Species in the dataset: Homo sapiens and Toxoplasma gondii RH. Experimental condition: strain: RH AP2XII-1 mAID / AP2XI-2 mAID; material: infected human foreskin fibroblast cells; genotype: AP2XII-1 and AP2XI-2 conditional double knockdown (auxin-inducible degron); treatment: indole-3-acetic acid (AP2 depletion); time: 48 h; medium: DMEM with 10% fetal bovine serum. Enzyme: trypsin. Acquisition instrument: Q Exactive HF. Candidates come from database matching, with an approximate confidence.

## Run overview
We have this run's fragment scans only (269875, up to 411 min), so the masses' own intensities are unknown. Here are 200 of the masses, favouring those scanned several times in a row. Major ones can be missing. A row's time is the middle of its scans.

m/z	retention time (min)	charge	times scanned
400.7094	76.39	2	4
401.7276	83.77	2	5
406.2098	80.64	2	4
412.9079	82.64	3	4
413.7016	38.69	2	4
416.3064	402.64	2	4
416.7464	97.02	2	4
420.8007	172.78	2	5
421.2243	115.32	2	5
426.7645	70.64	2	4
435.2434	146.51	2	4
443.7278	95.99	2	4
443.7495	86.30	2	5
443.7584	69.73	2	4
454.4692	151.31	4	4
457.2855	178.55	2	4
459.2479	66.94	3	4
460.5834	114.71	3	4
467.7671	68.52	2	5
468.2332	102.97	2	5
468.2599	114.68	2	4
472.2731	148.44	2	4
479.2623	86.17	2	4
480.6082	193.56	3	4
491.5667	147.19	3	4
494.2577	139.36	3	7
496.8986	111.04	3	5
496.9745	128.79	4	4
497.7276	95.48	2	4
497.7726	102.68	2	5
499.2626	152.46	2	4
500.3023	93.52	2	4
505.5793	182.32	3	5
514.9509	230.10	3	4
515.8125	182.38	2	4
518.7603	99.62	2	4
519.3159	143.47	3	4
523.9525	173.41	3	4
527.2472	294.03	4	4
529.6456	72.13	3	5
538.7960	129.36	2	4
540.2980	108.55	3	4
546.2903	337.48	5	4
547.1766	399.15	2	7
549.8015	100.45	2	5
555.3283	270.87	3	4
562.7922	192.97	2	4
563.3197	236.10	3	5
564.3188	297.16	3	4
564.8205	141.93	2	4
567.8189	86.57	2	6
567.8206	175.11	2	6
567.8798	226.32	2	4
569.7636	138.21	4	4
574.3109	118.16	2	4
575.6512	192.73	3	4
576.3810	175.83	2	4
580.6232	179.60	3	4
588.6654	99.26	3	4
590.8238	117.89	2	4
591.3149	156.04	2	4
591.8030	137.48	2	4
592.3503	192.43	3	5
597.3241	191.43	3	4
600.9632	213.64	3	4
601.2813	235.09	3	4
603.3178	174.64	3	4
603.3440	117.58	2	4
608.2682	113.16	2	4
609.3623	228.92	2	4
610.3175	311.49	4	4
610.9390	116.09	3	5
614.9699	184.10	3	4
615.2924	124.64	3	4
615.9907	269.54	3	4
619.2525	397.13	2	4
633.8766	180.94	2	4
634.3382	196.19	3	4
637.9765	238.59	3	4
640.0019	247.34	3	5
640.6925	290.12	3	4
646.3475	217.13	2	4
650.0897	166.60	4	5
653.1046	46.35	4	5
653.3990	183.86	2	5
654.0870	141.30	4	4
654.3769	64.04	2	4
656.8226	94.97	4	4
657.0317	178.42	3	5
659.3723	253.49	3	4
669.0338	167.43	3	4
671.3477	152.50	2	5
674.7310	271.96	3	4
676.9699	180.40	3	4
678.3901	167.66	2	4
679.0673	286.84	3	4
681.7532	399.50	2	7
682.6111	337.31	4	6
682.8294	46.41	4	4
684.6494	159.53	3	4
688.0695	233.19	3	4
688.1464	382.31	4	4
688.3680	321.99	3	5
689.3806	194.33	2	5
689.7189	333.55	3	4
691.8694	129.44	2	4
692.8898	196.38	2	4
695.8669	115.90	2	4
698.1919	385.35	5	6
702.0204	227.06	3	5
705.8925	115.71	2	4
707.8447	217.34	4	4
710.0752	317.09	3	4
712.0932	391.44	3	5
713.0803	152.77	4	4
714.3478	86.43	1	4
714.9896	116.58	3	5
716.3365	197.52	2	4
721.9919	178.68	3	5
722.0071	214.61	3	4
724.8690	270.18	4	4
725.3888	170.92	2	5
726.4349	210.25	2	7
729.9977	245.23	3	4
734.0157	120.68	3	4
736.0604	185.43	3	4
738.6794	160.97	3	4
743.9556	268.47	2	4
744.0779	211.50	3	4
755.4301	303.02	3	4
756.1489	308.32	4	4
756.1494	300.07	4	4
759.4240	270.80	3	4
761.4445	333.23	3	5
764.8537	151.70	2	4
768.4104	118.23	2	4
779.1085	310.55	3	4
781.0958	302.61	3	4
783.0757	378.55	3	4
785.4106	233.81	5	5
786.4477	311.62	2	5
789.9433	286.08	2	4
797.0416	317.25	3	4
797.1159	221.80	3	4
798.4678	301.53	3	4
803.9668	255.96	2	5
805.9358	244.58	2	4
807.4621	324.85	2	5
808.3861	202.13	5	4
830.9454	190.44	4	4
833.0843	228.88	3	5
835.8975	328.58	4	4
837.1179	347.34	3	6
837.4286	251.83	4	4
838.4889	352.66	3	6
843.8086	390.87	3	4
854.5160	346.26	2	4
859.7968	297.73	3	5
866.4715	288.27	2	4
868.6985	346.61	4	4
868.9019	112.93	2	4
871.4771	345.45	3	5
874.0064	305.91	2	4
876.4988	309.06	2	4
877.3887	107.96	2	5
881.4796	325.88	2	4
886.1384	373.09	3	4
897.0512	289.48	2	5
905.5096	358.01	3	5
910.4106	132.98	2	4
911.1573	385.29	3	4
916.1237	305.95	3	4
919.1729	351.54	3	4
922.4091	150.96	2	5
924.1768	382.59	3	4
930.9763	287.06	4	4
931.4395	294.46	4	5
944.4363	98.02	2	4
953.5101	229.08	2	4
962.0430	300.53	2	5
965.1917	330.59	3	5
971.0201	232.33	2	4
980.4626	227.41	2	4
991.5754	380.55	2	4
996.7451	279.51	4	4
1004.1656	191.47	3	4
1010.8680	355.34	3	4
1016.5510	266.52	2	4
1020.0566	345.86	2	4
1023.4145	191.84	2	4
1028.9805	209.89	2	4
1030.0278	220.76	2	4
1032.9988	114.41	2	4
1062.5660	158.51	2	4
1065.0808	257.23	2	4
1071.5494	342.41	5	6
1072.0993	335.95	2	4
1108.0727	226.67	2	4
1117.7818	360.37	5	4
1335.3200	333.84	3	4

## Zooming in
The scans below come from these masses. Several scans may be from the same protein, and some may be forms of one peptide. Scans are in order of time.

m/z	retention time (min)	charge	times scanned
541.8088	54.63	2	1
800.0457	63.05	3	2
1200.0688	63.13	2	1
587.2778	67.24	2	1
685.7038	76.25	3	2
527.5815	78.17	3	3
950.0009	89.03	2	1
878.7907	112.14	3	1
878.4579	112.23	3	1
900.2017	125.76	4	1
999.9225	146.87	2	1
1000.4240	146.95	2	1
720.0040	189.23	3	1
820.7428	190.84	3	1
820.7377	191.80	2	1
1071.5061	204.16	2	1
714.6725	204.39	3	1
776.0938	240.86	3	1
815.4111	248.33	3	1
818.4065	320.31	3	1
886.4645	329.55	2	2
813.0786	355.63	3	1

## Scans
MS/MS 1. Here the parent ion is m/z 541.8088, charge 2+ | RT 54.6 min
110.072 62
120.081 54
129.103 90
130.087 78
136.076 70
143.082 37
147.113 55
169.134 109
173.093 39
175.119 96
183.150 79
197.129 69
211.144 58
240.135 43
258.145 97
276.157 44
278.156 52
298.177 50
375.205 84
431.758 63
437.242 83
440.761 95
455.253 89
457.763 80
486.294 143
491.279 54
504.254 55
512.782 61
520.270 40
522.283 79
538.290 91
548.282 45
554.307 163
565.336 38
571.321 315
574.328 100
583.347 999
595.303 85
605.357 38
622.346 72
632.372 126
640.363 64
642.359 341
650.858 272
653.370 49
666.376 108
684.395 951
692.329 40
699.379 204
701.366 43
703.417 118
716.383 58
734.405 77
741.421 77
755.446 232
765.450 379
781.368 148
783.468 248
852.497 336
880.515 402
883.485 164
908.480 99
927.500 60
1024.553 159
Top candidate: TTPVTPPLEK
Reliability: secure
Ion assignments: 129.10 is y1-H2O, 130.09 is y1-NH3, 147.11 is y1, 169.13 is internal-PV-CO, 183.15 is internal-PL-CO, 197.13 is internal-PV, 211.14 is internal-PL, 258.15 is y2-H2O, 276.16 is y2, 298.18 is internal-TPV, 431.76 is y8-H2O^2+, 437.24 is internal-PPLE, 440.76 is y8^2+, 486.29 is y4, 491.28 is y9^2+, 565.34 is y5-H2O, 583.35 is y5, 666.38 is y6-H2O, 684.40 is y6, 765.45 is y7-H2O, 783.47 is y7, 880.52 is y8

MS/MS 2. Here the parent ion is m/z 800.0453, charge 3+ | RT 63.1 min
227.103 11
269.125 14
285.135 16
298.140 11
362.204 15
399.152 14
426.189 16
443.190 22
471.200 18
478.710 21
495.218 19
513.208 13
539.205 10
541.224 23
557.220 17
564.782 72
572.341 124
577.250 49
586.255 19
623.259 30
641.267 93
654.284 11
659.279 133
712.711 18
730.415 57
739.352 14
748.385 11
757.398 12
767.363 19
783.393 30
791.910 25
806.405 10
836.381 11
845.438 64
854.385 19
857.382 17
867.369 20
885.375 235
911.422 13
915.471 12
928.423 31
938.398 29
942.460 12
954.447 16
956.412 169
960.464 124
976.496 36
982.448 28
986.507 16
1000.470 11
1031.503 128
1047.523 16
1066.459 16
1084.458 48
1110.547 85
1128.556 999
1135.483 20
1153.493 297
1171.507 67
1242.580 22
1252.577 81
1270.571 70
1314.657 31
Top candidate: HFADTSPEAQSVPADDASPLSGAK
Reliability: secure
Ion assignments: 227.10 is internal-PE, 285.14 is b2, 298.14 is internal-PEA, 362.20 is y4, 399.15 is internal-PADD, 443.19 is b8^2+, 471.20 is b4, 478.71 is b9^2+, 557.22 is internal-PADDAS, 564.78 is y12^2+, 572.34 is y6, 577.25 is b11-H2O^2+, 586.26 is b11^2+, 641.27 is b6-H2O, 659.28 is b6, 730.42 is y8, 845.44 is y9, 857.38 is a8, 867.37 is b8-H2O, 885.38 is b8, 928.42 is a9, 938.40 is b9-H2O, 942.46 is y10-H2O, 956.41 is b9, 960.46 is y10, 1031.50 is y11, 1066.46 is b10-H2O, 1110.55 is y12-H2O, 1128.56 is y12, 1153.49 is b11-H2O, 1171.51 is b11, 1242.58 is a12, 1270.57 is b12, 1314.66 is y14

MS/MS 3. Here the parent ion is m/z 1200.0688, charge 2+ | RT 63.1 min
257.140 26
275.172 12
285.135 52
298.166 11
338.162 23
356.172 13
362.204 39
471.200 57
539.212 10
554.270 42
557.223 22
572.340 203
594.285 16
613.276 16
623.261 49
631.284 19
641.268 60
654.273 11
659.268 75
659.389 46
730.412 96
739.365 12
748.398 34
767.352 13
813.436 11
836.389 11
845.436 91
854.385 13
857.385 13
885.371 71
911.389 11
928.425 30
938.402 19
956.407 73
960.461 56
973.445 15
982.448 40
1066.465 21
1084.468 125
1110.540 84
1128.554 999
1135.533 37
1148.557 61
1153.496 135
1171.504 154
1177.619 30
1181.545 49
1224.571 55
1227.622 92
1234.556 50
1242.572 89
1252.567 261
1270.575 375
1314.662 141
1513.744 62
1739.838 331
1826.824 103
Top candidate: HFADTSPEAQSVPADDASPLSGAK isolated at M+1
Reliability: secure
Ion assignments: 257.14 is a2, 275.17 is y3, 285.14 is b2, 338.16 is b3-H2O, 356.17 is b3, 362.20 is y4, 471.20 is b4, 557.22 is internal-PADDAS, 572.34 is y6, 641.27 is b6-H2O, 730.41 is y8, 845.44 is y9, 885.37 is b8, 938.40 is b9-H2O, 956.41 is b9, 960.46 is y10, 1066.47 is b10-H2O, 1084.47 is b10, 1110.54 is y12-H2O, 1128.55 is y12, 1153.50 is b11-H2O, 1171.50 is b11, 1227.62 is y13, 1242.57 is a12, 1252.57 is b12-H2O, 1270.58 is b12, 1314.66 is y14, 1513.74 is y16, 1739.84 is y18

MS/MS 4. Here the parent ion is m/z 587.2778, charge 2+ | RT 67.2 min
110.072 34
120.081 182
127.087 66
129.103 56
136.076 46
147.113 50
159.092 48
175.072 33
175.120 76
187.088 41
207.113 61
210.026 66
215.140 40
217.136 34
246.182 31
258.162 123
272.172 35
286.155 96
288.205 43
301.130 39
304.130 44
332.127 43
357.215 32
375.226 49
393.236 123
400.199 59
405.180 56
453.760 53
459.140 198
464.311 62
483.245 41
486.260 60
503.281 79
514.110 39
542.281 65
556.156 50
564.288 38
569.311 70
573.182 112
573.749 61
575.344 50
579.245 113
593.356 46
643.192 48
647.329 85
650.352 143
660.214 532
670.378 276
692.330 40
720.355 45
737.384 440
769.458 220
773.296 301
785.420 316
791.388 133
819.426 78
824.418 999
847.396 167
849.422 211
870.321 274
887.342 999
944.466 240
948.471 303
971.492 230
Top candidate: DSFSSFQEVK
Reliability: secure
Ion assignments: 120.08 is imm. F, 129.10 is y1-H2O, 147.11 is y1, 175.07 is a2, 246.18 is y2, 332.13 is b3-H2O, 357.22 is y3-H2O, 375.23 is y3, 405.18 is internal-FQE, 486.26 is y4-NH3, 503.28 is y4, 650.35 is y5, 720.36 is y6-NH3, 737.38 is y6, 824.42 is y7, 971.49 is y8

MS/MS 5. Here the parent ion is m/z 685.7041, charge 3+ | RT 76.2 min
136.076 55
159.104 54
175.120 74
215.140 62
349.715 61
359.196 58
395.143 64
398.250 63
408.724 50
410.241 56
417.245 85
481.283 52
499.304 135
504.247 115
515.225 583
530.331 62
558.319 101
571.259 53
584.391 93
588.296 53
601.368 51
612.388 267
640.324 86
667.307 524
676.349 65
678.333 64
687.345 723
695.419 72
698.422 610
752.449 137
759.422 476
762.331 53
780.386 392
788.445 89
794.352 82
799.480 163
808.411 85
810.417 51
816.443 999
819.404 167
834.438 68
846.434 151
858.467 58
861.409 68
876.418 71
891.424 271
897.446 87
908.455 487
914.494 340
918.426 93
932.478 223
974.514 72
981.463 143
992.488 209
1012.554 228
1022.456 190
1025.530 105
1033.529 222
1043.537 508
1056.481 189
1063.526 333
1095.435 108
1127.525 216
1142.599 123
Top candidate: RLQTLM[Oxidation]GPVEDTPAIQAAK
Reliability: secure
Ion assignments: 349.72 is y7^2+, 398.25 is b3, 408.72 is b7^2+, 410.24 is internal-PAIQ, 417.25 is y4, 481.28 is b4-H2O, 499.30 is b4, 530.33 is y5, 584.39 is a5, 601.37 is y6, 612.39 is b5, 640.32 is y13-NH3^2+, 695.42 is b6-CH4SO, 698.42 is y7, 759.42 is b6, 788.45 is a7, 799.48 is y8, 816.44 is b7, 914.49 is y9, 1012.55 is b9, 1025.53 is y10-H2O, 1043.54 is y10, 1142.60 is y11

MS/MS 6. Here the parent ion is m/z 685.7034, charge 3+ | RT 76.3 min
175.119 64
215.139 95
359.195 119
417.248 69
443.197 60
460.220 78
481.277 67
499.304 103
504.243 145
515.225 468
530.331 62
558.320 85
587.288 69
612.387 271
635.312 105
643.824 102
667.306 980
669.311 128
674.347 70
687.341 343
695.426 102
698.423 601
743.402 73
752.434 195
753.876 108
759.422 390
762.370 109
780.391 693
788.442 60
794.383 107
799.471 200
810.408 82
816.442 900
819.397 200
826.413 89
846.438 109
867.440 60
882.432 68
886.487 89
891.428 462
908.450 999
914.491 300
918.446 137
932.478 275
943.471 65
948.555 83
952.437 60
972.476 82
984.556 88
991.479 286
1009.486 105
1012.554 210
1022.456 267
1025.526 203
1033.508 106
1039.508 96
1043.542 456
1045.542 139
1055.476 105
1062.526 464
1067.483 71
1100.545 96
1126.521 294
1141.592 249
The same precursor as scan 5 and at about the same time. Shared peaks include scan 5's b7, b9, y4, y5, y7, y8, y9 and y10.
Top candidate: RLQTLM[Oxidation]GPVEDTPAIQAAK
Reliability: secure
Ion assignments: 417.25 is y4, 481.28 is internal-PAIQA, 499.30 is b4, 530.33 is y5, 612.39 is b5, 695.43 is b6-CH4SO, 698.42 is y7, 759.42 is b6, 799.47 is y8, 816.44 is b7, 914.49 is y9, 1012.55 is b9, 1025.53 is y10-H2O, 1043.54 is y10
Likely also present: ELAM[Oxidation]QIYEEAR, charge 2, m/z 684.83; its peaks: 175.12 is y1, 504.24 is y4, 667.31 is y5, 780.39 is y6, 908.45 is y7, 1126.52 is y9

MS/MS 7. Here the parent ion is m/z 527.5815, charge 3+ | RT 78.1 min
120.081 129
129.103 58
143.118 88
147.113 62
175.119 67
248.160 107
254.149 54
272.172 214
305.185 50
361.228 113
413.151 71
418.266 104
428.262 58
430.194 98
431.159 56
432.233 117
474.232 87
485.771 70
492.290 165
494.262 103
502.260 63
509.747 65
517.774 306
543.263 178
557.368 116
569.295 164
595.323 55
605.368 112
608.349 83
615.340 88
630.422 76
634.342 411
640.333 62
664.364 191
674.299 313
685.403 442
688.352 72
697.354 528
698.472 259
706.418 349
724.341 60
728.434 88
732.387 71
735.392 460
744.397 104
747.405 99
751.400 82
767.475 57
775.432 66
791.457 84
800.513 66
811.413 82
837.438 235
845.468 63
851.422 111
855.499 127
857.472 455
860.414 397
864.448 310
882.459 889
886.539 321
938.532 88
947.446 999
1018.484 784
Top candidate: VNDSFASYGAHAWR
Reliability: secure
Ion assignments: 120.08 is imm. F, 175.12 is y1, 432.23 is y3, 474.23 is y8^2+, 509.75 is y9^2+, 569.30 is y4, 640.33 is y5, 697.35 is y6, 860.41 is y7, 947.45 is y8, 1018.48 is y9

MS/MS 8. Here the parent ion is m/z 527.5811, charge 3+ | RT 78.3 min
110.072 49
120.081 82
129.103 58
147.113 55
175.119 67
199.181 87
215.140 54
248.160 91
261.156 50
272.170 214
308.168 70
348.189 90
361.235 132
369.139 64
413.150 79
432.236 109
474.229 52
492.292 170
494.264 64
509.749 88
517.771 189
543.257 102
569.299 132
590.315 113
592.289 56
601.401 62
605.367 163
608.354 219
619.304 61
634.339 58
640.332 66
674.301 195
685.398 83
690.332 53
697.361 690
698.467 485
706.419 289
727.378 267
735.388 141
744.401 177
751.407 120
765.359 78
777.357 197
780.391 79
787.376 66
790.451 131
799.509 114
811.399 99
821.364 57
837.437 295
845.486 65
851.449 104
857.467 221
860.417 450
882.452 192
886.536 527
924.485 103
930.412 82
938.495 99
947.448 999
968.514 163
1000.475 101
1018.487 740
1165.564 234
The same precursor as scan 7 and at about the same time. The peaks in common include scan 7's y4, y5, y6, y7, y8, y8^2+, y9 and y9^2+.
Top candidate: VNDSFASYGAHAWR
Reliability: secure
Ion assignments: 110.07 is imm. H, 120.08 is imm. F, 175.12 is y1, 432.24 is y3, 474.23 is y8^2+, 509.75 is y9^2+, 569.30 is y4, 640.33 is y5, 697.36 is y6, 860.42 is y7, 930.41 is y8-NH3, 947.45 is y8, 1000.48 is y9-H2O, 1018.49 is y9, 1165.56 is y10

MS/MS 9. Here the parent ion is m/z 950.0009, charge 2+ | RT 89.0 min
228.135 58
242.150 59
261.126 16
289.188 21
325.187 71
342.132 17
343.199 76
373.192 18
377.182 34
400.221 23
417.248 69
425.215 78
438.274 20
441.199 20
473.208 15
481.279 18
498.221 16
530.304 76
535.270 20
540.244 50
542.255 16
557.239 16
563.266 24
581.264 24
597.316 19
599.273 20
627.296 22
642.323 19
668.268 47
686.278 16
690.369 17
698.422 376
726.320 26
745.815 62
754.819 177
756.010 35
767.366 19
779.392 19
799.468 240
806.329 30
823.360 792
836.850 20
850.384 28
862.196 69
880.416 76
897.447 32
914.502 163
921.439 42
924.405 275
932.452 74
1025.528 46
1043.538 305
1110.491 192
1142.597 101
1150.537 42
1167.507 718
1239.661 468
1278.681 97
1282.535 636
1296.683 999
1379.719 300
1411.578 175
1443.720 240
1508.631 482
Against scan 6, the neutral mass is about 156.10 Da lighter. Recurring here: that scan's y4, y7, y8, y9 and y10. Shifted by that mass: that scan's b4 to 343.20 (b3 here).
Top candidate: LQTLM[Oxidation]GPVEDTPAIQAAK
Reliability: secure
Ion assignments: 242.15 is b2, 261.13 is internal-LM[Oxidation], 289.19 is y3, 325.19 is b3-H2O, 343.20 is b3, 400.22 is y4-NH3, 417.25 is y4, 438.27 is b4-H2O, 441.20 is internal-PVED, 481.28 is internal-PAIQA, 698.42 is y7, 799.47 is y8, 914.50 is y9, 1025.53 is y10-H2O, 1043.54 is y10, 1239.66 is y12, 1278.68 is y13-H2O, 1296.68 is y13, 1379.72 is y14-CH4SO, 1443.72 is y14

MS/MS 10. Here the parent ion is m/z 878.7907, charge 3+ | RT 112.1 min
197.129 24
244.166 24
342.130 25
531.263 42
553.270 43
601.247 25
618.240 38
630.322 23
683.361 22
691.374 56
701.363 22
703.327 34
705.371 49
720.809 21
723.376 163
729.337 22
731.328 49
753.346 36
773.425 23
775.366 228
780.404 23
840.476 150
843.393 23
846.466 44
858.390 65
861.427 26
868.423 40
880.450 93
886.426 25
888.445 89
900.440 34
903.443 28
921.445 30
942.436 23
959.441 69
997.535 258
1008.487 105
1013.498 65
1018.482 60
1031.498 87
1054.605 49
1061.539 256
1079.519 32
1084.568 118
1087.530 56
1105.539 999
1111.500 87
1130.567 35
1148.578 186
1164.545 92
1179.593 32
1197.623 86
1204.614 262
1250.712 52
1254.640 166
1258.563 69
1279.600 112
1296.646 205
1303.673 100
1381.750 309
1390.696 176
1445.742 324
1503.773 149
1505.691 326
Top candidate: VASGDTVATTQVLSVVPSTDAEKETK isolated at M+1
Reliability: probable
Ion assignments: 553.27 is y10^2+, 601.25 is internal-PSTDAE, 630.32 is b7, 705.37 is y6, 903.44 is b10, 921.45 is y8, 1008.49 is y9, 1013.50 is b11-H2O, 1031.50 is b11, 1087.53 is y10-H2O, 1105.54 is y10, 1130.57 is b12, 1179.59 is y23-H2O^2+, 1204.61 is y11, 1303.67 is y12, 1390.70 is y13, 1503.77 is y14

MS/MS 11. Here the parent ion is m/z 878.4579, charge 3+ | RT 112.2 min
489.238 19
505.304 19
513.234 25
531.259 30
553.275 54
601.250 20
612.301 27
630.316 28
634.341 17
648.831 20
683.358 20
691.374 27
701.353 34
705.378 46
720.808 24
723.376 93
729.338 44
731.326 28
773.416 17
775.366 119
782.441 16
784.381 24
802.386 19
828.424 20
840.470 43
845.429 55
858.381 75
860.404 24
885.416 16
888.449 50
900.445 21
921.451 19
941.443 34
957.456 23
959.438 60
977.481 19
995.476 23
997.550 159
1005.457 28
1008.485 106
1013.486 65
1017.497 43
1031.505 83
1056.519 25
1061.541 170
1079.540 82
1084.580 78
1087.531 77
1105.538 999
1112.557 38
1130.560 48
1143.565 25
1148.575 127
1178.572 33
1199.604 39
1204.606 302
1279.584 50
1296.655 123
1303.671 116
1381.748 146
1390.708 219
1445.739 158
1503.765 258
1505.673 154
Top candidate: VASGDTVATTQVLSVVPSTDAEKETK
Reliability: secure
Ion assignments: 505.30 is y4, 513.23 is b6-H2O, 553.28 is y10^2+, 601.25 is internal-PSTDAE, 612.30 is b7-H2O, 630.32 is b7, 634.34 is y5, 701.35 is b8, 705.38 is y6, 784.38 is b9-H2O, 802.39 is b9, 845.43 is y25^3+, 885.42 is b10-H2O, 921.45 is y8, 1008.49 is y9, 1013.49 is b11-H2O, 1031.51 is b11, 1087.53 is y10-H2O, 1105.54 is y10, 1112.56 is b12-H2O, 1130.56 is b12, 1204.61 is y11, 1303.67 is y12, 1390.71 is y13, 1503.77 is y14

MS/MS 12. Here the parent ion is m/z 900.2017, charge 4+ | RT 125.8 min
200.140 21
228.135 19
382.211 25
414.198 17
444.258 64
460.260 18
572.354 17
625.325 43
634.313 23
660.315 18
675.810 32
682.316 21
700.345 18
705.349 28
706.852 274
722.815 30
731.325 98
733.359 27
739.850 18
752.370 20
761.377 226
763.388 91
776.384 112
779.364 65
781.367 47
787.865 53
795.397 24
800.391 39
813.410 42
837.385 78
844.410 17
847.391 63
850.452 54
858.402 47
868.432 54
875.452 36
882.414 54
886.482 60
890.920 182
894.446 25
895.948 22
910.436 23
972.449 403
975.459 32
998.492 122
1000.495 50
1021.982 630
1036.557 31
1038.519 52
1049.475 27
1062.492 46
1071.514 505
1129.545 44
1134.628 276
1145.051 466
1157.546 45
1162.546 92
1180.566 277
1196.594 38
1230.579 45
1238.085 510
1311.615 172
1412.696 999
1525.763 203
Top candidate: QLSAPPSSAGKPC[Carbamidomethyl]SSNYQIVLPGEQDQWKPATR
Reliability: uncertain
Ion assignments: 382.21 is b4-H2O, 444.26 is y4, 572.35 is y5, 706.85 is y12^2+, 763.39 is y13^2+, 895.95 is p-NH3^4+, 1230.58 is y21-NH3^2+, 1412.70 is y12

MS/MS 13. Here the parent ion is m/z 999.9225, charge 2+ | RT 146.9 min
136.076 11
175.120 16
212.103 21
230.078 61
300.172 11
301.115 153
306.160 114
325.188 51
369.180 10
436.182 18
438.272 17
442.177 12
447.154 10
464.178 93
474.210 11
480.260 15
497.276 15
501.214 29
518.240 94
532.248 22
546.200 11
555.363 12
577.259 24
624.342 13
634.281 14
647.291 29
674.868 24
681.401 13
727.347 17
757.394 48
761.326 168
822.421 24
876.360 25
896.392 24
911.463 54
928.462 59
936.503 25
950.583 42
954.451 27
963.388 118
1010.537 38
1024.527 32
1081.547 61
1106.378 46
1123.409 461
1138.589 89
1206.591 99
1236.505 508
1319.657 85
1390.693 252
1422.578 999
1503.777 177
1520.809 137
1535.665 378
Top candidate: NDAYIWLC[Carbamidomethyl]SDNEPDMR
Reliability: secure
Ion assignments: 136.08 is imm. Y, 175.12 is y1, 230.08 is b2, 300.17 is internal-IW, 301.12 is b3, 306.16 is y2, 436.18 is a4, 447.15 is b4-NH3, 464.18 is b4, 501.21 is y4-NH3, 518.24 is y4, 577.26 is b5, 647.29 is y5, 761.33 is y6, 876.36 is y7, 963.39 is y8, 1106.38 is y9-NH3, 1123.41 is y9, 1236.51 is y10, 1422.58 is y11, 1535.67 is y12

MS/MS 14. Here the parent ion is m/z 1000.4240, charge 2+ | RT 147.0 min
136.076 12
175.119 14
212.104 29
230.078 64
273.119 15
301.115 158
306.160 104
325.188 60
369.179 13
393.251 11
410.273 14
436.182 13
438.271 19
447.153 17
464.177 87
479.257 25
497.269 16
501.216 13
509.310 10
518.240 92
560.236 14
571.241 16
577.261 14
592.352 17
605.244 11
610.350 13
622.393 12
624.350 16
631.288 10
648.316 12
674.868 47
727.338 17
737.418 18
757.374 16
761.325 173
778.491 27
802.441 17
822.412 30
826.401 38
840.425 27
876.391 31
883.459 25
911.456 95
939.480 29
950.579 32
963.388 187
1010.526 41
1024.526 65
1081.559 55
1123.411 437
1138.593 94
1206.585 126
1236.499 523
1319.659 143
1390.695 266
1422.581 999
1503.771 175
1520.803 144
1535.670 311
Top candidate: NDAYIWLC[Carbamidomethyl]SDNEPDMR isolated at M+1
Reliability: secure
Ion assignments: 136.08 is imm. Y, 175.12 is y1, 230.08 is b2, 273.12 is a3, 301.12 is b3, 306.16 is y2, 436.18 is a4, 447.15 is b4-NH3, 464.18 is b4, 501.22 is y4-NH3, 518.24 is y4, 560.24 is b5-NH3, 577.26 is b5, 761.33 is y6, 963.39 is y8, 1123.41 is y9, 1236.50 is y10, 1422.58 is y11, 1535.67 is y12

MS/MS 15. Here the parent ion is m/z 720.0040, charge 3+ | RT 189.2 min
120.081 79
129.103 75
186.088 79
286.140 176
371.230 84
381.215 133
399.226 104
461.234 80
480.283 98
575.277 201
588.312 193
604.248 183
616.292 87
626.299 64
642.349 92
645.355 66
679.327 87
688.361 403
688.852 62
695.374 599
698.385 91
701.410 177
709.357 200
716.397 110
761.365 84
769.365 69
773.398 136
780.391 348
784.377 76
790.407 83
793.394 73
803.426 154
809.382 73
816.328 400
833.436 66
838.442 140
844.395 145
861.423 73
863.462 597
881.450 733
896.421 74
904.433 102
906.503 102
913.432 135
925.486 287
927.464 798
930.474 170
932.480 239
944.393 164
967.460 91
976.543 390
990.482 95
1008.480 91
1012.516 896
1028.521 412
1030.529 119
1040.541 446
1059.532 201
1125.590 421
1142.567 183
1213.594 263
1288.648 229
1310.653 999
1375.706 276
Top candidate: GGAM[Oxidation]EEEKPANFWSQVFSK
Reliability: secure
Ion assignments: 120.08 is imm. F, 129.10 is y1-H2O, 186.09 is b3, 381.22 is y3, 480.28 is y4, 616.29 is internal-PANFW, 695.37 is y6, 881.45 is y7, 904.43 is y15-H2O^2+, 913.43 is y15^2+, 1028.52 is y8, 1142.57 is y9, 1213.59 is y10, 1310.65 is y11
Likely also present: GLDILFASM[Oxidation]NITK, charge 2, m/z 719.89; its peaks: 286.14 is b3, 399.23 is b4, 709.36 is y6, 780.39 is y7, 927.46 is y8, 1040.54 is y9

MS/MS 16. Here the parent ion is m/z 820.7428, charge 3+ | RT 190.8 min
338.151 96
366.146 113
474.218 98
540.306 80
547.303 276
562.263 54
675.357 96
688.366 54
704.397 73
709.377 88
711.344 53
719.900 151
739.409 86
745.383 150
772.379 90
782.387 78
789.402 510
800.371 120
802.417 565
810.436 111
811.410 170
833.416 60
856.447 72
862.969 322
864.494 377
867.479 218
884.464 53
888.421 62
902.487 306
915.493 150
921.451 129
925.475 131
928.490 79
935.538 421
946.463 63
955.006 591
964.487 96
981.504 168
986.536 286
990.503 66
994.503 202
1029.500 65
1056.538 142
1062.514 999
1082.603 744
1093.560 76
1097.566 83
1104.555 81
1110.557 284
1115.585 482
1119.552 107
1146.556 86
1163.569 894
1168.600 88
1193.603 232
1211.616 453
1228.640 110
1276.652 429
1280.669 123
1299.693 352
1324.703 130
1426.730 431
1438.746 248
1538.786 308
Top candidate: SASFAM[Oxidation]PTILDVTENGADNIHLK
Reliability: probable
Ion assignments: 739.41 is y6, 810.44 is y7, 867.48 is y8, 925.48 is y17^2+, 964.49 is y9-NH3, 981.50 is y9, 990.50 is y18-NH3^2+, 1110.56 is y10, 1193.60 is y11-H2O, 1211.62 is y11, 1538.79 is y14

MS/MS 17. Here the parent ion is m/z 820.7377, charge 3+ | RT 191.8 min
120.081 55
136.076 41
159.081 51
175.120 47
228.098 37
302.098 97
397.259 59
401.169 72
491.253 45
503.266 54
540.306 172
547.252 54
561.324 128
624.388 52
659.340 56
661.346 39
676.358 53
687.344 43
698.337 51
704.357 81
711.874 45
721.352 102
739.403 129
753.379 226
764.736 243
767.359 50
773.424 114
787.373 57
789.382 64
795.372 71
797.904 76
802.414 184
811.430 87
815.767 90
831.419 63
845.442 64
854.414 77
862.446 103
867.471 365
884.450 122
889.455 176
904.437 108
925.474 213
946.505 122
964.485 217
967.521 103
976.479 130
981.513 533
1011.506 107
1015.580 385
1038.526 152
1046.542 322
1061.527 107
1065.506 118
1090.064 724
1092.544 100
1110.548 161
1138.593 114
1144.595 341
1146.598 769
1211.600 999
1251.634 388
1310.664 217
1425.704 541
Same precursor as scan 16. The peaks in common include scan 16's y6, y8, y9, y10, y11 and y17^2+.
Top candidate: SASFAM[Oxidation]PTILDVTENGADNIHLK
Reliability: probable
Ion assignments: 120.08 is imm. F, 228.10 is b3-H2O, 397.26 is y3, 491.25 is y9^2+, 540.31 is internal-PTILD, 547.25 is b6-CH4SO, 624.39 is y5, 704.36 is y13-H2O^2+, 739.40 is y6, 867.47 is y8, 904.44 is b9-H2O, 925.47 is y17^2+, 964.49 is y9-NH3, 981.51 is y9, 1092.54 is y10-H2O, 1110.55 is y10, 1211.60 is y11, 1310.66 is y12, 1425.70 is y13

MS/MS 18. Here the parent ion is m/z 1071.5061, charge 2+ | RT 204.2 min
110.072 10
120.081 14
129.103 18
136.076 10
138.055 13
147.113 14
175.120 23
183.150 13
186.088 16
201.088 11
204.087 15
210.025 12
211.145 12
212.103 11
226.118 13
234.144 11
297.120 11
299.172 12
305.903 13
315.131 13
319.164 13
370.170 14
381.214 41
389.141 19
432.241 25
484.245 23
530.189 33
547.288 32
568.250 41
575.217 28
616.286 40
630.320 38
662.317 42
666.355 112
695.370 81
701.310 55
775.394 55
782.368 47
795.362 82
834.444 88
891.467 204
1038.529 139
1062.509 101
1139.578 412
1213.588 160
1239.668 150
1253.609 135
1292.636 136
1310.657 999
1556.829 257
Relative to scan 15, the neutral mass is about 15.99 Da lighter. Recurring here: scan 15's b3, y3, y6, y10 and y11.
Top candidate: GGAMEEEKPANFWSQVFSK
Reliability: probable
Ion assignments: 120.08 is imm. F, 129.10 is y1-H2O, 147.11 is y1, 186.09 is b3, 234.14 is y2, 381.21 is y3, 484.25 is internal-EEKP, 575.22 is b6, 616.29 is internal-PANFW, 695.37 is y6, 775.39 is y13-H2O^2+, 1062.51 is p-H2O^2+, 1213.59 is y10, 1292.64 is y11-H2O, 1310.66 is y11

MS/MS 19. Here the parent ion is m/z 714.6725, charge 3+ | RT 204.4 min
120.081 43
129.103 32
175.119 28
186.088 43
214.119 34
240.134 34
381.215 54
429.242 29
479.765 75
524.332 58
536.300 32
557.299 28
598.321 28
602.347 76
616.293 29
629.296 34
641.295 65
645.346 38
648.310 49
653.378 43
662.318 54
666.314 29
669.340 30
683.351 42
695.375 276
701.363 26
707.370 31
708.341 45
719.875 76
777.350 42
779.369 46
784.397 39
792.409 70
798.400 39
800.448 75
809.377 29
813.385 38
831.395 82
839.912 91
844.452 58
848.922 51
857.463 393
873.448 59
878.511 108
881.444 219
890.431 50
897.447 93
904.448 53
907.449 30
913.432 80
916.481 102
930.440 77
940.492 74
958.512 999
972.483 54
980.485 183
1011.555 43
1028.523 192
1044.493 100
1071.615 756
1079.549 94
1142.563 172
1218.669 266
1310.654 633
Same neutral mass as scan 18, at another charge and at about the same time. Recurring here: that scan's b3, y3, y6 and y11.
Top candidate: GGAMEEEKPANFWSQVFSK
Reliability: secure
Ion assignments: 120.08 is imm. F, 129.10 is y1-H2O, 186.09 is b3, 381.22 is y3, 616.29 is internal-PANFW, 695.38 is y6, 719.88 is y12^2+, 784.40 is y13^2+, 839.91 is y14-H2O^2+, 848.92 is y14^2+, 881.44 is y7, 904.45 is y15-H2O^2+, 913.43 is y15^2+, 1028.52 is y8, 1142.56 is y9, 1310.65 is y11

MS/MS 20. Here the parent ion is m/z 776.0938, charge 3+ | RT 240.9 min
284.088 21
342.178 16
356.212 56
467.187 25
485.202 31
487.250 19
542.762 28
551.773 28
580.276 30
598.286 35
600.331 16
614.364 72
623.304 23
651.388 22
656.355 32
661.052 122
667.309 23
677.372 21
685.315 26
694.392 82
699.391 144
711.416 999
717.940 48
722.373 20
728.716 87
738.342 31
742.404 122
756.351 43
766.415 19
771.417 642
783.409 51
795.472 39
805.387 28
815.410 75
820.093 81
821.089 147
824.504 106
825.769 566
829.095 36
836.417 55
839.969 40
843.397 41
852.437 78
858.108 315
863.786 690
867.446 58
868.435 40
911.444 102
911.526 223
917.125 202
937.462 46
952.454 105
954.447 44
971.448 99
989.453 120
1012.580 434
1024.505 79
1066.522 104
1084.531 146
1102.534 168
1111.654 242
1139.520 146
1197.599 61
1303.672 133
Top candidate: ENTGTLSASQLLVTSLPPIAASR
Reliability: probable
Ion assignments: 356.21 is y7^2+, 485.20 is b5-H2O, 598.29 is b6-H2O, 614.36 is y6, 685.32 is b7-H2O, 694.39 is y7-NH3, 711.42 is y7, 756.35 is b8-H2O, 824.50 is y8, 843.40 is b9-H2O, 911.53 is y9, 971.45 is b10-H2O, 989.45 is b10, 1012.58 is y10, 1084.53 is b11-H2O, 1102.53 is b11, 1111.65 is y11, 1197.60 is b12-H2O

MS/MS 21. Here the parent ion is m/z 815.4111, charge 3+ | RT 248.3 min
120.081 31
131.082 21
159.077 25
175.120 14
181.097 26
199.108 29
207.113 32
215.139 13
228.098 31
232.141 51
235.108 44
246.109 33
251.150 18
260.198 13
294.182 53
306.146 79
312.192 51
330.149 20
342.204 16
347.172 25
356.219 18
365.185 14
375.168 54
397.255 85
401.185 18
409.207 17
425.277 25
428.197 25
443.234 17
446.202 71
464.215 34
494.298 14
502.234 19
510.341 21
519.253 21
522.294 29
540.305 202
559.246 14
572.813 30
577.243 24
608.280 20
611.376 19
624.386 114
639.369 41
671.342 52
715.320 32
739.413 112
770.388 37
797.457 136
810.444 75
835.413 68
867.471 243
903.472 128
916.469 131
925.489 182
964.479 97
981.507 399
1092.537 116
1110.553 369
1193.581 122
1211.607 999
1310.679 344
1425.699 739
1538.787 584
Relative to scan 17, this peptide measures about 15.98 Da lighter. Shared peaks include that scan's y6, y8, y9, y10, y11, y12, y13 and y17^2+.
Top candidate: SASFAMPTILDVTENGADNIHLK
Reliability: secure
Ion assignments: 120.08 is imm. F, 131.08 is a2, 159.08 is b2, 181.10 is internal-PT-H2O, 199.11 is internal-PT, 207.11 is internal-SF-CO, 215.14 is internal-TI, 228.10 is b3-H2O, 235.11 is internal-SF, 246.11 is b3, 251.15 is internal-IH, 260.20 is y2, 294.18 is internal-PTI-H2O, 306.15 is internal-ASF, 312.19 is internal-PTI, 330.15 is internal-MPT, 342.20 is internal-ILD, 375.17 is b4-H2O, 397.26 is y3, 401.19 is internal-AMPT, 425.28 is internal-PTIL, 443.23 is internal-MPTI, 446.20 is b5-H2O, 464.22 is b5, 510.34 is y4, 540.31 is internal-PTILD, 577.24 is b6-H2O, 624.39 is y5, 639.37 is internal-PTILDV, 739.41 is y6, 810.44 is y7, 867.47 is y8, 925.49 is y17^2+, 964.48 is y9-NH3, 981.51 is y9, 1092.54 is y10-H2O, 1110.55 is y10, 1193.58 is y11-H2O, 1211.61 is y11, 1310.68 is y12, 1425.70 is y13, 1538.79 is y14

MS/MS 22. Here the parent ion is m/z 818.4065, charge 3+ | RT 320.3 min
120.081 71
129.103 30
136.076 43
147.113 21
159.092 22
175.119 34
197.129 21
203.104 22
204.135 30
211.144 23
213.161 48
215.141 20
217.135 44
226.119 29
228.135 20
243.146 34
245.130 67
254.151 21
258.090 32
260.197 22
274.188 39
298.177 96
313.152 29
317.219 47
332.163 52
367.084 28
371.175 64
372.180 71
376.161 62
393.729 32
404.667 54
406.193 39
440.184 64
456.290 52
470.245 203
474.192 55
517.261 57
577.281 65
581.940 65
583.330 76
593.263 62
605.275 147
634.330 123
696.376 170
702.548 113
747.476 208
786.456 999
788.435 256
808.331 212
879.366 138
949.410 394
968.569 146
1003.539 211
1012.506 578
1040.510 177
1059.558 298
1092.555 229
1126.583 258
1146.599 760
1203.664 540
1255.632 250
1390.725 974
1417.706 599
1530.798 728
Top candidate: QVNDFM[Oxidation]GAALPFSC[Carbamidomethyl]LPC[Carbamidomethyl]LVLGK
Reliability: probable
Ion assignments: 120.08 is imm. F, 129.10 is y1-H2O, 147.11 is y1, 204.14 is y2, 228.14 is b2, 317.22 is y3, 332.16 is internal-PFS, 371.18 is internal-C[Carbamidomethyl]LP, 393.73 is y7^2+, 440.18 is b4-NH3, 470.25 is internal-PC[Carbamidomethyl]LV, 583.33 is internal-PC[Carbamidomethyl]LVL, 605.28 is internal-PFSC[Carbamidomethyl]L, 786.46 is y7, 808.33 is b7, 879.37 is b8, 1059.56 is y9, 1146.60 is y10, 1390.73 is y12

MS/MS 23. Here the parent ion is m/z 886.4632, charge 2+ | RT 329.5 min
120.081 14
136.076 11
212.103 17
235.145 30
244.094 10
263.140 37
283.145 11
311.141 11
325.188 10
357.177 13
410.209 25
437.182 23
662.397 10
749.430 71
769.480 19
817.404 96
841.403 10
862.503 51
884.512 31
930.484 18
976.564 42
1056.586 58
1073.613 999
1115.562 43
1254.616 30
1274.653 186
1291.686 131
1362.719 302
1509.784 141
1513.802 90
Top candidate: VYFAW[Dioxidation]PNLSNLLFR
Reliability: probable
Ion assignments: 120.08 is imm. F, 136.08 is imm. Y, 212.10 is internal-PN, 235.15 is a2, 263.14 is b2, 283.15 is internal-YF-CO, 311.14 is internal-YF, 325.19 is internal-PNL, 410.21 is b3, 437.18 is internal-FAW[Dioxidation], 662.40 is y5, 749.43 is y6, 862.50 is y7, 976.56 is y8, 1056.59 is y9-NH3, 1073.61 is y9, 1274.65 is y10-NH3, 1291.69 is y10, 1362.72 is y11, 1509.78 is y12

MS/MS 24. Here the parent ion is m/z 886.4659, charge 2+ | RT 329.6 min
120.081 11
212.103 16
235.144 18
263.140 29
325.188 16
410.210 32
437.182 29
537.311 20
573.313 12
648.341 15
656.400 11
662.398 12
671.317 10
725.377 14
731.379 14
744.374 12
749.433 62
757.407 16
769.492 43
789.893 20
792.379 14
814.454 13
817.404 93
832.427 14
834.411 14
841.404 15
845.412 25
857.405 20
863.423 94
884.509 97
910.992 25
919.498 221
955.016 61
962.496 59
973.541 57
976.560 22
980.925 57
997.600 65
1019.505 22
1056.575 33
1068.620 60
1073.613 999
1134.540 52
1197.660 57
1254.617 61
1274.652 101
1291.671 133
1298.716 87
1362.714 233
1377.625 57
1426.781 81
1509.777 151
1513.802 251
The same precursor as scan 23 and at about the same time. Recurring here: scan 23's b3, y5, y6, y8, y9, y10, y11 and y12.
Top candidate: VYFAW[Dioxidation]PNLSNLLFR
Reliability: probable
Ion assignments: 120.08 is imm. F, 212.10 is internal-PN, 235.14 is a2, 263.14 is b2, 325.19 is internal-PNL, 410.21 is b3, 437.18 is internal-FAW[Dioxidation], 537.31 is y9^2+, 662.40 is y5, 749.43 is y6, 976.56 is y8, 1056.58 is y9-NH3, 1073.61 is y9, 1274.65 is y10-NH3, 1291.67 is y10, 1362.71 is y11, 1509.78 is y12

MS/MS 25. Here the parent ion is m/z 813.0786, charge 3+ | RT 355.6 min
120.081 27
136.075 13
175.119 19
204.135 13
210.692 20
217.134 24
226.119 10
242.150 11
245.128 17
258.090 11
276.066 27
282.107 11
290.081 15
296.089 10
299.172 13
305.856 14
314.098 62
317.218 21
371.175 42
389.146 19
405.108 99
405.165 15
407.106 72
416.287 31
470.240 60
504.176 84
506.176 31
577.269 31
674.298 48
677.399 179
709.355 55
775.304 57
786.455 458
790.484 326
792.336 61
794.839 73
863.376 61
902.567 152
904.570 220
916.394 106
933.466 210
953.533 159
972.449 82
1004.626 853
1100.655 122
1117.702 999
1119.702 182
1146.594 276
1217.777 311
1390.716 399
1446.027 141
Compared with scan 22, this peptide measures about 15.98 Da lighter. Recurring here: that scan's y2, y3, y7, y10 and y12. Moved by the same mass: scan 22's b7 to 792.34, b8 to 863.38.
Top candidate: QVNDFMGAALPFSC[Carbamidomethyl]LPC[Carbamidomethyl]LVLGK
Reliability: probable
Ion assignments: 120.08 is imm. F, 204.14 is y2, 317.22 is y3, 371.18 is internal-C[Carbamidomethyl]LP, 416.29 is y4, 470.24 is internal-PC[Carbamidomethyl]LV, 775.30 is b7-NH3, 786.46 is y7, 792.34 is b7, 863.38 is b8, 916.39 is b9-H2O, 1146.59 is y10, 1390.72 is y12

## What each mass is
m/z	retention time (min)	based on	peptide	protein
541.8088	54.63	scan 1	TTPVTPPLEK	Transporter (A0A0F7URT5)
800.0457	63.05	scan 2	HFADTSPEAQSVPADDASPLSGAK	Transporter (A0A0F7URT5)
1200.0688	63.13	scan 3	HFADTSPEAQSVPADDASPLSGAK isolated at M+1	Transporter (A0A0F7URT5)
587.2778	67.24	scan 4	DSFSSFQEVK	Transporter (A0A0F7URT5)
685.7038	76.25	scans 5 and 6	RLQTLM[Oxidation]GPVEDTPAIQAAK	Transporter (A0A0F7URT5)
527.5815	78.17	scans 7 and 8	VNDSFASYGAHAWR	Transporter (A0A0F7URT5)
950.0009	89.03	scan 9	LQTLM[Oxidation]GPVEDTPAIQAAK	Transporter (A0A0F7URT5)
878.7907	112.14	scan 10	VASGDTVATTQVLSVVPSTDAEKETK isolated at M+1	Transporter (A0A0F7URT5)
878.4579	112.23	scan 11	VASGDTVATTQVLSVVPSTDAEKETK	Transporter (A0A0F7URT5)
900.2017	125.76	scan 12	QLSAPPSSAGKPC[Carbamidomethyl]SSNYQIVLPGEQDQWKPATR (uncertain)	Transporter (A0A0F7URT5), if the peptide is right
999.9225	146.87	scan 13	NDAYIWLC[Carbamidomethyl]SDNEPDMR	Transporter (A0A0F7URT5)
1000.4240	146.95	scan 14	NDAYIWLC[Carbamidomethyl]SDNEPDMR isolated at M+1	Transporter (A0A0F7URT5)
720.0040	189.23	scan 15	GGAM[Oxidation]EEEKPANFWSQVFSK	Transporter (A0A0F7URT5)
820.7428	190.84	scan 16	SASFAM[Oxidation]PTILDVTENGADNIHLK	Transporter (A0A0F7URT5)
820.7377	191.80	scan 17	SASFAM[Oxidation]PTILDVTENGADNIHLK	Transporter (A0A0F7URT5)
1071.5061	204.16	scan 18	GGAMEEEKPANFWSQVFSK	Transporter (A0A0F7URT5)
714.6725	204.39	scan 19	GGAMEEEKPANFWSQVFSK	Transporter (A0A0F7URT5)
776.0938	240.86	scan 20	ENTGTLSASQLLVTSLPPIAASR	Transporter (A0A0F7URT5)
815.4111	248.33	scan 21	SASFAMPTILDVTENGADNIHLK	Transporter (A0A0F7URT5)
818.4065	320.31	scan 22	QVNDFM[Oxidation]GAALPFSC[Carbamidomethyl]LPC[Carbamidomethyl]LVLGK	Transporter (A0A0F7URT5)
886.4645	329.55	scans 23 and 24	VYFAW[Dioxidation]PNLSNLLFR	Transporter (A0A0F7URT5)
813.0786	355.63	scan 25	QVNDFMGAALPFSC[Carbamidomethyl]LPC[Carbamidomethyl]LVLGK	Transporter (A0A0F7URT5)

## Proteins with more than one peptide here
- Scans 1, 2, 3, 4, 5, 6, 7, 8, 9, 10, 11, 13, 14, 15, 16, 17, 18, 19, 20, 21, 22, 23, 24 and 25: 13 peptides of Transporter (BN1205_086940, A0A0F7URT5, Toxoplasma gondii). These scans cover residues 56-74, 101-130, 244-266, 314-337, 402-484, 508-526 and 556-577 of its 755 residues. Scan 12 may belong here too.